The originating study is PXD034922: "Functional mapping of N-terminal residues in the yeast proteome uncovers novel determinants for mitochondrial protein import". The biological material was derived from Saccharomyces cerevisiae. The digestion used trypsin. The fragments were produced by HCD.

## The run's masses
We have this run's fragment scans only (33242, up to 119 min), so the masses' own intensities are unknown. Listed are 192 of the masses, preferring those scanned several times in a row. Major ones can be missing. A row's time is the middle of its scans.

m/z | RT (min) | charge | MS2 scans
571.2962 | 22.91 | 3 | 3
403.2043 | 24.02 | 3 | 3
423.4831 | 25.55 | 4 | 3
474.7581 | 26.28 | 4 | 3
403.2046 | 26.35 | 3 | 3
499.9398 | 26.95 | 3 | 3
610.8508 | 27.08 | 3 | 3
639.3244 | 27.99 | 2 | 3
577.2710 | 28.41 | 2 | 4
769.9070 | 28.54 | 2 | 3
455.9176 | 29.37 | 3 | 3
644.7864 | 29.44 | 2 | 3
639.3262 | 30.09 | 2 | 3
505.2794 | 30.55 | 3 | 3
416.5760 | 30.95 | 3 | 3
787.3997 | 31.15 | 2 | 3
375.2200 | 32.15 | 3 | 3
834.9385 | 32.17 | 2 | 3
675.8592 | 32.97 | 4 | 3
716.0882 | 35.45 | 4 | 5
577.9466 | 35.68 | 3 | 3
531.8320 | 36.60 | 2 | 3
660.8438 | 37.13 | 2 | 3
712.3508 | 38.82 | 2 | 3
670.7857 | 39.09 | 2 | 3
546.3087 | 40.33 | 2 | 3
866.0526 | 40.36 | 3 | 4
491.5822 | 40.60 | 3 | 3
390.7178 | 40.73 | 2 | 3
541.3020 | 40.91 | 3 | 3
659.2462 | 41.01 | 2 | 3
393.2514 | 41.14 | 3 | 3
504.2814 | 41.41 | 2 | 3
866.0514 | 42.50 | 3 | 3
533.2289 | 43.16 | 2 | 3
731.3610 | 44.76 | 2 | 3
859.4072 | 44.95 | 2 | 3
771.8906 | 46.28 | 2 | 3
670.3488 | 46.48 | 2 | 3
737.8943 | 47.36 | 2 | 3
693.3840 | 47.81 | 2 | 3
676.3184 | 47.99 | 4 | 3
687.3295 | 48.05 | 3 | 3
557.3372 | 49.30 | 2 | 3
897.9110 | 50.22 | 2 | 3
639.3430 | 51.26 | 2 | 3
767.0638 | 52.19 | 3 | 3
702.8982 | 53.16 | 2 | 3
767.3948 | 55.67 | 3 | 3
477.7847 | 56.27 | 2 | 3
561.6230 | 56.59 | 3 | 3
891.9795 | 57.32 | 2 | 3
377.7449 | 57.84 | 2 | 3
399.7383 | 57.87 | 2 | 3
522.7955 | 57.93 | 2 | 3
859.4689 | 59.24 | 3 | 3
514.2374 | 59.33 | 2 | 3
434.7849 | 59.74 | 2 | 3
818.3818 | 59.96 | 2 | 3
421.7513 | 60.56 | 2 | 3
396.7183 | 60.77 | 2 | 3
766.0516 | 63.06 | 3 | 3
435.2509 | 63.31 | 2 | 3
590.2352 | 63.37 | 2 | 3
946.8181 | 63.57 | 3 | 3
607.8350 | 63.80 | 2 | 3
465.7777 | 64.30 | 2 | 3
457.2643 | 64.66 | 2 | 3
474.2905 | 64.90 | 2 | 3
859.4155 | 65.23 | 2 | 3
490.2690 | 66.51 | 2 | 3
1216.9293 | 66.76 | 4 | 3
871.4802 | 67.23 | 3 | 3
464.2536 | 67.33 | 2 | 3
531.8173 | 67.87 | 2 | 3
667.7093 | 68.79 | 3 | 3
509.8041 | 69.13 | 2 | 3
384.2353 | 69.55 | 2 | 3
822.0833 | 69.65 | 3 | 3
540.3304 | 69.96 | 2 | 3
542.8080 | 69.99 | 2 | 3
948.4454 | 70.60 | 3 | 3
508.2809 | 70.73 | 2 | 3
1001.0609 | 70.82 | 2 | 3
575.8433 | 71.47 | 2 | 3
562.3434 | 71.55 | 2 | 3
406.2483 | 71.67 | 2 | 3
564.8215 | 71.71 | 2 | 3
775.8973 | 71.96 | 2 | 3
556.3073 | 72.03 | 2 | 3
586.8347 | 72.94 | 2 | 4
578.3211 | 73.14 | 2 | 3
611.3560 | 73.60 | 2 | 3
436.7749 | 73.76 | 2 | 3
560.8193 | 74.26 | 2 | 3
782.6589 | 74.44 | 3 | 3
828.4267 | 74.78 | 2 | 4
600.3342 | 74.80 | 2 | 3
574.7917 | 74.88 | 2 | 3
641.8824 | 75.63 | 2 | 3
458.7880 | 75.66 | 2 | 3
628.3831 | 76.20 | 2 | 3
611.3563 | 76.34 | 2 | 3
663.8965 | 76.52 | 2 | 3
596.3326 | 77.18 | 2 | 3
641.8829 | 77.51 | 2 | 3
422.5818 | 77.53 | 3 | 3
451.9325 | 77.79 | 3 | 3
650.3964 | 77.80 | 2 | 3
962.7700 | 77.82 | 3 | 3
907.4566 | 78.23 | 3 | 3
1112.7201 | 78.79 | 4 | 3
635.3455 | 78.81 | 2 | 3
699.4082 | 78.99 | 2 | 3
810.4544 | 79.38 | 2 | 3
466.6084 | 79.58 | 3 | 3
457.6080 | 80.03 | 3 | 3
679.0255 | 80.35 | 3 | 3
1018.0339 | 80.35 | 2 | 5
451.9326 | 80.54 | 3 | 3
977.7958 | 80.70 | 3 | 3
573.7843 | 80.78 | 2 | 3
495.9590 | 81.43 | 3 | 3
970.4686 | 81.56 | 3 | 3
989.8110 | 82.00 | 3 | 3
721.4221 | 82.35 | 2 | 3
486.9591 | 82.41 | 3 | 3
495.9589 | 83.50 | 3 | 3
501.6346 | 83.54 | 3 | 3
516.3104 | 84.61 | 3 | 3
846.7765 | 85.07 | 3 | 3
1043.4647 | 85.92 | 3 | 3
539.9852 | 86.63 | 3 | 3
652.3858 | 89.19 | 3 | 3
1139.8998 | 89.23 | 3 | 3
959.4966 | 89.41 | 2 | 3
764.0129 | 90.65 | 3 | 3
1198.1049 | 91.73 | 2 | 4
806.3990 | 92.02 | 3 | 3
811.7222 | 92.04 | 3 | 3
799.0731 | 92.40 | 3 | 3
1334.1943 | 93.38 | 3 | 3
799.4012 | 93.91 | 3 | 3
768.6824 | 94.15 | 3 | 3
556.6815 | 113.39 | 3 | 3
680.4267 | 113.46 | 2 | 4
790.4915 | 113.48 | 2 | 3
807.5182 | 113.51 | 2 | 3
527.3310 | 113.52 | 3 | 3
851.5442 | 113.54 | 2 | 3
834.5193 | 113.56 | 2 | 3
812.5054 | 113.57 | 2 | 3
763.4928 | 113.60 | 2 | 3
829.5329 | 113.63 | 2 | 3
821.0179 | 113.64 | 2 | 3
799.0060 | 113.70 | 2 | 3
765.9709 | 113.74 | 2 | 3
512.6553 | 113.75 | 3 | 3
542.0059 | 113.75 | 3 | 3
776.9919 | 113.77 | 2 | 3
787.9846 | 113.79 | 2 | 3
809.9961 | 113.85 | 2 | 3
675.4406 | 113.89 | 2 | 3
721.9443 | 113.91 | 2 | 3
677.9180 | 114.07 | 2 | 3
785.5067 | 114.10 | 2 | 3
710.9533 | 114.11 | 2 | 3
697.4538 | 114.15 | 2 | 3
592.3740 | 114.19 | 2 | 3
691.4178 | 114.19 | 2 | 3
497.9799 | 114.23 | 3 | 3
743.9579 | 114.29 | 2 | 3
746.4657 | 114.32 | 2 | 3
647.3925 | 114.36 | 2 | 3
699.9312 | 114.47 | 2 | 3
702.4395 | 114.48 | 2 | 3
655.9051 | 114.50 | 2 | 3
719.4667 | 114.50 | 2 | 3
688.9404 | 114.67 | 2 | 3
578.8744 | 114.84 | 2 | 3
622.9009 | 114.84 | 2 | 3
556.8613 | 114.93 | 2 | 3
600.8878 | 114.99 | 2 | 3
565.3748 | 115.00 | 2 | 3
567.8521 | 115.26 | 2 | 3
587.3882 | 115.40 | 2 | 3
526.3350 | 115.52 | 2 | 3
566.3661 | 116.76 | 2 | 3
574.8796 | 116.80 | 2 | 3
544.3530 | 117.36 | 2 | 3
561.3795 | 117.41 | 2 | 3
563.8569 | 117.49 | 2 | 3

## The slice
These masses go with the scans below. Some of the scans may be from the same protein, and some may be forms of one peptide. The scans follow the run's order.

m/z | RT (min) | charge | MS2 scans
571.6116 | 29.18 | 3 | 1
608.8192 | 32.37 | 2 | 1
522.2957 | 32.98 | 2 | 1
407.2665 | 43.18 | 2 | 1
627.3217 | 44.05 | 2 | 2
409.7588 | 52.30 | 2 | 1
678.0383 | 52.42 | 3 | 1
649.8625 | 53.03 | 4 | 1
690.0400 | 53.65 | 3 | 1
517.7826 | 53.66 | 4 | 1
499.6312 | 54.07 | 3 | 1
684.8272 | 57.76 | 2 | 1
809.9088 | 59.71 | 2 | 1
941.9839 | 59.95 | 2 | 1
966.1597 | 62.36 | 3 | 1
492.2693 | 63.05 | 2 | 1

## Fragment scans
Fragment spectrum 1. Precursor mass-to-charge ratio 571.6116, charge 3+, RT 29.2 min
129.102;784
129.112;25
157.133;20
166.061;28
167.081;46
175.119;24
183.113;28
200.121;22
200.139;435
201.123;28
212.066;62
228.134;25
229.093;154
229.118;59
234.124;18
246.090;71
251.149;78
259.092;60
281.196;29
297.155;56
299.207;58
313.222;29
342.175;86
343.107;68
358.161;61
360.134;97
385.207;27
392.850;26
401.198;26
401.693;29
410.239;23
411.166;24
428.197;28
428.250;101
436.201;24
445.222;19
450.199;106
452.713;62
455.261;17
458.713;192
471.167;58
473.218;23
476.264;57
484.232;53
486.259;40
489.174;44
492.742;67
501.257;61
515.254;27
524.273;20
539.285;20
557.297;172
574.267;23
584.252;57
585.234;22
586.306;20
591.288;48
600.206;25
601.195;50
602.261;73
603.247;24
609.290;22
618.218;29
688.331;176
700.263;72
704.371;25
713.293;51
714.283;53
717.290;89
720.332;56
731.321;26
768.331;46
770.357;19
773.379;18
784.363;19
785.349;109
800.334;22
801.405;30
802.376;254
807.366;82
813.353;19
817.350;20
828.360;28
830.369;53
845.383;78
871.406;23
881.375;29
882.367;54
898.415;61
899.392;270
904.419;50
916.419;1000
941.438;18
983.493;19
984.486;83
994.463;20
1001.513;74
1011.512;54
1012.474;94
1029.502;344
Peptide matches:
  IHPSSLSSPSEDGMLR [0.90]
Protein: Zinc finger protein RTS2 (RTS2, P40962)
Peak identities:
ion	m/z
imm. R	129.112
y1	175.119
b2	251.149
y8++	452.713
y4	476.264
y5-NH3	574.267
y5	591.288
b7-H2O	704.371
y6	720.332
y7	807.366
y8	904.419

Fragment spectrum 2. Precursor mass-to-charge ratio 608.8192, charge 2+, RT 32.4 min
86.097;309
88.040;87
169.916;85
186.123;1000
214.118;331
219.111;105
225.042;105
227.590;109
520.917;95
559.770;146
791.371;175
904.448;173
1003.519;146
Peptide matches:
  NVVINEQSWK [0.90]
Protein: HMG2-induced ER-remodeling protein 1 (HER1, Q12276)
Peak identities:
ion	m/z
imm. L/I	86.097
a2	186.123
b2	214.118
y6	791.371
y7	904.448
y8	1003.519

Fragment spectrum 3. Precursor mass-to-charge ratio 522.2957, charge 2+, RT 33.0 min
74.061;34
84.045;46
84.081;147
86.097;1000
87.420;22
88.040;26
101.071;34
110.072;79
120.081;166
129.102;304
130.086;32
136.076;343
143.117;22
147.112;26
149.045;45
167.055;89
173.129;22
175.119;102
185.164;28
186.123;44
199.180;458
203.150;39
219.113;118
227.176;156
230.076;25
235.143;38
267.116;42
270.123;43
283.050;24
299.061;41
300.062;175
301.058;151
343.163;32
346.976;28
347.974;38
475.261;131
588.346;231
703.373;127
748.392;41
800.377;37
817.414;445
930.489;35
Peptide matches:
  LLNDLSNVR [0.99]
Protein: HMG2-induced ER-remodeling protein 1 (HER1, Q12276)
Peak identities:
ion	m/z
imm. L/I	86.097
imm. D	88.040
y1	175.119
a2	199.180
b2	227.176
internal ND	230.076
internal LND	343.163
y4	475.261
y5	588.346
y6	703.373
y7	817.414

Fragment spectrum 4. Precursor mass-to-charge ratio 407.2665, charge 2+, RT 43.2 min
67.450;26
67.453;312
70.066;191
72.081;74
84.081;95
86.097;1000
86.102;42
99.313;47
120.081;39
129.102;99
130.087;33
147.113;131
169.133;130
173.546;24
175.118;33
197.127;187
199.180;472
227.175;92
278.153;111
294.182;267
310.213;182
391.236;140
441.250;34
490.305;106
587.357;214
Peptide matches:
  LLPVLMK [0.99]
Protein: Phosphatidylglycerol phospholipase C (PGC1, Q08959)
Peak identities:
ion	m/z
imm. P	70.066
imm. V	72.081
imm. K-NH3	84.081
imm. L/I	86.097
y1-H2O	129.102
y1-NH3	130.087
y1	147.113
internal PV-CO	169.133
internal PV	197.127
a2	199.180
b2	227.175
y2	278.153
y5++	294.182
internal LPV	310.213
y3	391.236
internal PVLM	441.250
y4	490.305
y5	587.357

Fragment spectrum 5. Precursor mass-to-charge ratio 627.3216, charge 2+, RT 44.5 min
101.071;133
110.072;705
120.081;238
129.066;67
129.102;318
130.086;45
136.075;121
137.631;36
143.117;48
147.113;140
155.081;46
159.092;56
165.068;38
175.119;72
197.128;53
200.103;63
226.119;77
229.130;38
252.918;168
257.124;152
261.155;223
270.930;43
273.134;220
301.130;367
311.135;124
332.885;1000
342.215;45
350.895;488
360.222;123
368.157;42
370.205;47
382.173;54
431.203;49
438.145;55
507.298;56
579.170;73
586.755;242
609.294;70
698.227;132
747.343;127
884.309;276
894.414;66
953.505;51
Peptide matches:
  HYGFLEFVNK [0.99]
Protein: Ribosome biogenesis protein 15 (NOP15, P53927)
Peak identities:
ion	m/z
imm. H	110.072
imm. F	120.081
y1-H2O	129.102
y1-NH3	130.086
imm. Y	136.075
y1	147.113
y2	261.155
a2	273.134
b2	301.130
y3-H2O	342.215
y3	360.222
internal YGF	368.157
y4	507.298
b6	747.343
b7	894.414
y8	953.505

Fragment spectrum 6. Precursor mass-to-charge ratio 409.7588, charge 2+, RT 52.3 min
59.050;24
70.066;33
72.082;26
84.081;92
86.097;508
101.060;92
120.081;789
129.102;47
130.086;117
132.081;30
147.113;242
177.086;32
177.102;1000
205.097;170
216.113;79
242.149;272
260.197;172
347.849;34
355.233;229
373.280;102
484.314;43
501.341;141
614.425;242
Peptide matches:
  GFLQLLK [0.99]
Protein: Zinc finger protein RTS2 (RTS2, P40962)
Peak identities:
ion	m/z
imm. K-NH3	84.081
imm. L/I	86.097
imm. F	120.081
y1-H2O	129.102
y1-NH3	130.086
y1	147.113
a2	177.102
b2	205.097
internal LQ	242.149
y2	260.197
internal LQL	355.233
y3	373.280
y4-NH3	484.314
y4	501.341
y5	614.425

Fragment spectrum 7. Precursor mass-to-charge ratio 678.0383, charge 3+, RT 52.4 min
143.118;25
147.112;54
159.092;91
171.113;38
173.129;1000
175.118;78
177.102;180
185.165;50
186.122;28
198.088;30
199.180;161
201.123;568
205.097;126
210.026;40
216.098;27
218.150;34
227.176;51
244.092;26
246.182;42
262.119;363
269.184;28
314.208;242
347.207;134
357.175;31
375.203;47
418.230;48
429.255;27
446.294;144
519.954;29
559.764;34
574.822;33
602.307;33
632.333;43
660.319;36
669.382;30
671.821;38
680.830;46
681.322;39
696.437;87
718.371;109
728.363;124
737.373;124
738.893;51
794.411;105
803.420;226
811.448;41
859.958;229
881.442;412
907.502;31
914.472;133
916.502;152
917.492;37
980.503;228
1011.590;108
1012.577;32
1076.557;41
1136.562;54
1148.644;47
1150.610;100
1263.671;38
Peptide matches:
  SLLIENVDHSIDLHSIVK [0.99]
Protein: RNA-binding protein NAB6 (NAB6, Q03735)
Peak identities:
ion	m/z
y1	147.112
a2	173.129
internal LL-CO	199.180
b2	201.123
internal EN-CO	216.098
internal LL	227.176
internal EN	244.092
y2	246.182
b3	314.208
internal IEN	357.175
y4	446.294
y10++	574.822
y11++	632.333
b12-NH3++	660.319
y6	696.437
y13++	738.893
y14-H2O++	794.411
y14++	803.420
y15++	859.958
y16-H2O++	907.502
y16++	916.502
y9	1011.590
y10	1148.644
y11	1263.671

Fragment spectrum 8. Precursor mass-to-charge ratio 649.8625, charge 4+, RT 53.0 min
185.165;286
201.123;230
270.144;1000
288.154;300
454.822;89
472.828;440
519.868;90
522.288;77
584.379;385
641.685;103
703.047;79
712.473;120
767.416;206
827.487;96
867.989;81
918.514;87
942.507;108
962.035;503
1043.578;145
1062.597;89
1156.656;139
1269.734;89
Peptide matches:
  SSLVSSLSTNTHLLLTDDKPINLK [0.90]
Protein: E3 ubiquitin-protein ligase listerin (RKR1, Q04781)
Peak identities:
ion	m/z
internal SL	201.123
b3-H2O	270.144
b3	288.154
y9++	522.288
y5	584.379
y17+++	641.685
y6	712.473
y7	827.487
y15++	867.989
y16++	918.514
y8	942.507
y17++	962.035
y9	1043.578
y10	1156.656
y11	1269.734

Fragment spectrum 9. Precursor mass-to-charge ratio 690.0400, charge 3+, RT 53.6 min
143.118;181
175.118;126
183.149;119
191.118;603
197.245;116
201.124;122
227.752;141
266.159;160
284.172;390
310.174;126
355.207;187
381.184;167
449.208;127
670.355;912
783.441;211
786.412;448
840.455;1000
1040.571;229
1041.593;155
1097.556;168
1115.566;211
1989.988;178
Peptide matches:
  AFDKPLNLESLGISLDAHK [0.90]
Protein: RNA-binding protein NAB6 (NAB6, Q03735)
Peak identities:
ion	m/z
a2	191.118
internal SL	201.124
y2-H2O	266.159
y2	284.172
y3	355.207
y6	670.355
y7	783.441
b7	786.412
y8	840.455
y10	1040.571
b10-H2O	1097.556
b10	1115.566

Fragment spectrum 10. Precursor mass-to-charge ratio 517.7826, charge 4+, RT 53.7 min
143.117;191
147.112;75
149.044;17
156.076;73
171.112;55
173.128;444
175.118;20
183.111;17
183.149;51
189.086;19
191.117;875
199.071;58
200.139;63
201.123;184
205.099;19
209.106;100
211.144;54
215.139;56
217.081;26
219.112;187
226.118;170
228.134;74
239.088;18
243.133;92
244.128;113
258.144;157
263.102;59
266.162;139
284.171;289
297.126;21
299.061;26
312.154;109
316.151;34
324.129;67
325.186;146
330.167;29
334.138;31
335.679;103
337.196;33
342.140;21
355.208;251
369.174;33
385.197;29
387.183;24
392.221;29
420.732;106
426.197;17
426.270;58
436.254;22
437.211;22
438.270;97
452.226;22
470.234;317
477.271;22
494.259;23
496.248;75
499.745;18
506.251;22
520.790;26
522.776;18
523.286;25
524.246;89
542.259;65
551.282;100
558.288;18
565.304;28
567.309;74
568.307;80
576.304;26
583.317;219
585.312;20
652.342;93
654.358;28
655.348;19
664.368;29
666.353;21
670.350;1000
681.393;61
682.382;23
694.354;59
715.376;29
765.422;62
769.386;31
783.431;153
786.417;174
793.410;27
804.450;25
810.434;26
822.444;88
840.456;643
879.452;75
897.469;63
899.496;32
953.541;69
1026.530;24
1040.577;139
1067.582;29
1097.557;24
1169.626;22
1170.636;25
Same neutral mass as scan 9, in a different charge state and at about the same time. Shared peaks include scan 9's b7, y2, y3, y6, y7, y8 and y10.
Peptide matches:
  AFDKPLNLESLGISLDAHK [0.99]
Protein: RNA-binding protein NAB6 (NAB6, Q03735)
Peak identities:
ion	m/z
internal LG-CO	143.117
y1	147.112
internal LG	171.112
internal SL-CO	173.128
internal SL-H2O	183.111
internal PL-CO	183.149
internal ES-CO	189.086
a2	191.117
internal ES-H2O	199.071
internal LN-CO	200.139
internal SL	201.123
internal PL	211.144
internal LE-CO	215.139
internal ES	217.081
b2	219.112
internal LN	228.134
internal LE	243.133
internal DK	244.128
internal SLG	258.144
internal FD	263.102
y2-H2O	266.162
y2	284.171
internal LES-H2O	312.154
internal SLD	316.151
internal DAH	324.129
internal PLN	325.186
internal LES	330.167
b3	334.138
y6++	335.679
y3-H2O	337.196
y3	355.208
b7-NH3++	385.197
internal ESLG	387.183
y7++	392.221
y8++	420.732
internal LDAH	437.211
internal PLNL	438.270
y4-H2O	452.226
y4	470.234
y9++	477.271
y10++	520.790
b5-NH3	542.259
b10++	558.288
y5-H2O	565.304
internal PLNLE	567.309
y11-H2O++	576.304
y5	583.317
y11++	585.312
y6-H2O	652.342
b6-H2O	654.358
b6-NH3	655.348
y18+++	666.353
y6	670.350
y7-H2O	765.422
b7-NH3	769.386
y7	783.431
b7	786.417
y8-H2O	822.444
y8	840.456
b8	899.496
y9	953.541
y10	1040.577
b10-H2O	1097.557
y11	1169.626
y11 13C	1170.636

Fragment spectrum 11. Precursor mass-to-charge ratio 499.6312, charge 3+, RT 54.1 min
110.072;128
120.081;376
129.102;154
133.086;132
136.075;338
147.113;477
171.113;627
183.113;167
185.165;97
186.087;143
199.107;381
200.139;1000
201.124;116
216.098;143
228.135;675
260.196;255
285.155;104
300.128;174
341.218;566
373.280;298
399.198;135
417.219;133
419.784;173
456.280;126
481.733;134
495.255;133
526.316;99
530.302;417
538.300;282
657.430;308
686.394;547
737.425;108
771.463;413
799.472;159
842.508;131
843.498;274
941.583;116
Peptide matches:
  NLISQVANGQVLIK [0.99]
Protein: Dolichyl-diphosphooligosaccharide--protein glycosyltransferase subunit 1 (OST1, P41543)
Peak identities:
ion	m/z
y1-H2O	129.102
y1	147.113
internal VA	171.113
internal IS-H2O	183.113
internal AN	186.087
a2	200.139
internal IS	201.124
internal SQ	216.098
b2	228.135
y2	260.196
internal VAN	285.155
internal NGQ	300.128
b3	341.218
y3	373.280
internal NGQV	399.198
b5-H2O	538.300
y6	657.430
y7	771.463
y8	842.508
y9	941.583

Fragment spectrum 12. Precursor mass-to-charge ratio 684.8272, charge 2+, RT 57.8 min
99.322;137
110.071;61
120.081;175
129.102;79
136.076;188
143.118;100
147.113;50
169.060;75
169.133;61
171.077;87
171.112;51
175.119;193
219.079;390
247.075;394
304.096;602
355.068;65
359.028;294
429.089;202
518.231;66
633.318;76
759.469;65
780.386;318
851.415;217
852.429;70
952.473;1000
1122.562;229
Peptide matches:
  DMGITAFELSER [0.99]
Protein: E3 ubiquitin-protein ligase listerin (RKR1, Q04781)
Peak identities:
ion	m/z
imm. F	120.081
internal GI-CO	143.118
internal GI	171.112
y1	175.119
a2	219.079
b2	247.075
b3	304.096
b5	518.231
y5	633.318
y6	780.386
y7	851.415
y8	952.473
y10	1122.562

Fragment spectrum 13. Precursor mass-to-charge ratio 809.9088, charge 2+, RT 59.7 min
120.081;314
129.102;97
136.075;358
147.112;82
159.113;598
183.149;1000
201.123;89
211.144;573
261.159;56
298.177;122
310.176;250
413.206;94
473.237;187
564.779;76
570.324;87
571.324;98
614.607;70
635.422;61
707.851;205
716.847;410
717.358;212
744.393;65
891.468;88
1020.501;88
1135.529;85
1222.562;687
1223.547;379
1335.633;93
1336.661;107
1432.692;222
Peptide matches:
  SVPLSDEFASLYYK [0.90]
Protein: Actin-regulating kinase PRK1 (PRK1, P40494)
Peak identities:
ion	m/z
imm. F	120.081
y1-H2O	129.102
imm. Y	136.075
y1	147.112
a2	159.113
internal PL-CO	183.149
internal LS	201.123
internal PL	211.144
internal PLS	298.177
y2	310.176
y3	473.237
y12-H2O++	707.851
y12++	716.847
y6	744.393
y7	891.468
y8	1020.501
y9	1135.529
y10	1222.562
y11	1335.633
y12	1432.692

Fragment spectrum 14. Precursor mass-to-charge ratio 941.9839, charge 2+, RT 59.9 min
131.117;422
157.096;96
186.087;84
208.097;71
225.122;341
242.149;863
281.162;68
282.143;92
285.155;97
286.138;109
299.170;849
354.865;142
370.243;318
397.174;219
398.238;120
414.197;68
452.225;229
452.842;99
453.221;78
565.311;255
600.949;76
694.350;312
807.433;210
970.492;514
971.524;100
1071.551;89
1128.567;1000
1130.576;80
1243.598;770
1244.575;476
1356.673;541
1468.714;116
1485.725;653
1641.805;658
Peptide matches:
  LQGVELDGTYLEINYR [0.99]
Protein: RNA-binding protein NAB6 (NAB6, Q03735)
Peak identities:
ion	m/z
internal GV	157.096
internal QG	186.087
b2-NH3	225.122
b2	242.149
b3-H2O	281.162
b3-NH3	282.143
internal QGV	285.155
internal GVE	286.138
b3	299.170
a4	370.243
b4	398.238
internal QGVE	414.197
y3	452.225
y4	565.311
y5	694.350
y6	807.433
y7	970.492
y8	1071.551
y9	1128.567
y10	1243.598
y11	1356.673
y12	1485.725
y14	1641.805

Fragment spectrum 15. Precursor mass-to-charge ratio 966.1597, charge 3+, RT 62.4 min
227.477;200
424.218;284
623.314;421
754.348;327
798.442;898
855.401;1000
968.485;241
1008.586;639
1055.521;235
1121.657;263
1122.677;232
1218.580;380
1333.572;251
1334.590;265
Peptide matches:
  KINIQSNPIIAANWDYSLTMAQNYK [0.90]
Protein: Nucleolar protein 16 (NOP16, P40007)
Peak identities:
ion	m/z
y3	424.218
y5	623.314
y6	754.348
b7	798.442
y7	855.401
y8	968.485
b9	1008.586
y9	1055.521
b10	1121.657
y10	1218.580

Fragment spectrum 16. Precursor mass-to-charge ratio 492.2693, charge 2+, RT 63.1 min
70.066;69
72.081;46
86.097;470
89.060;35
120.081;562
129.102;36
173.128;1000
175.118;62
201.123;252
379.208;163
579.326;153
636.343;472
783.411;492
Peptide matches:
  SLFGSLFGR [0.99]
Protein: HMG2-induced ER-remodeling protein 1 (HER1, Q12276)
Peak identities:
ion	m/z
imm. L/I	86.097
imm. F	120.081
a2	173.128
y1	175.118
b2	201.123
y3	379.208
y5	579.326
y6	636.343
y7	783.411

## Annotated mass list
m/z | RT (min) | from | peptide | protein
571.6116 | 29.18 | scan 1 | IHPSSLSSPSEDGMLR | RTS2
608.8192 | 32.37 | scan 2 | NVVINEQSWK | HER1
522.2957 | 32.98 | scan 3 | LLNDLSNVR | HER1
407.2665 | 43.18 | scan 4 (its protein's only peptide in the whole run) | LLPVLMK | PGC1 (rests on one peptide)
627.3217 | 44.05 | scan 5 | HYGFLEFVNK | NOP15
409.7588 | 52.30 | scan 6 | GFLQLLK | RTS2
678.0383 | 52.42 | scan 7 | SLLIENVDHSIDLHSIVK | NAB6
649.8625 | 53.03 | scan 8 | SSLVSSLSTNTHLLLTDDKPINLK | RKR1
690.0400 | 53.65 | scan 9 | AFDKPLNLESLGISLDAHK | NAB6
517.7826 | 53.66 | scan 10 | AFDKPLNLESLGISLDAHK | NAB6
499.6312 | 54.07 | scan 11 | NLISQVANGQVLIK | OST1
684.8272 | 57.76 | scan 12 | DMGITAFELSER | RKR1
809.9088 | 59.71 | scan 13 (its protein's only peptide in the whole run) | SVPLSDEFASLYYK | PRK1 (rests on one peptide)
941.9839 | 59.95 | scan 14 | LQGVELDGTYLEINYR | NAB6
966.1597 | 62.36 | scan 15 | KINIQSNPIIAANWDYSLTMAQNYK | NOP16
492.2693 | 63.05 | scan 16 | SLFGSLFGR | HER1

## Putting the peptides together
- Scans 1 and 6: 2 peptides of Zinc finger protein RTS2 (RTS2, P40962). These scans cover residues 70-76 and 144-159 of its 232 residues.
- Scans 2, 3 and 16: 3 peptides of HMG2-induced ER-remodeling protein 1 (HER1, Q12276). These scans cover residues 169-177, 569-578 and 1234-1242 of its 1246 residues.
- Scans 7, 9, 10 and 14: 3 peptides of RNA-binding protein NAB6 (NAB6, Q03735). These scans cover residues 215-232, 531-546 and 904-922 of its 1134 residues.
- Scans 8 and 12: 2 peptides of E3 ubiquitin-protein ligase listerin (RKR1, Q04781). These scans cover residues 784-807 and 1067-1078 of its 1562 residues.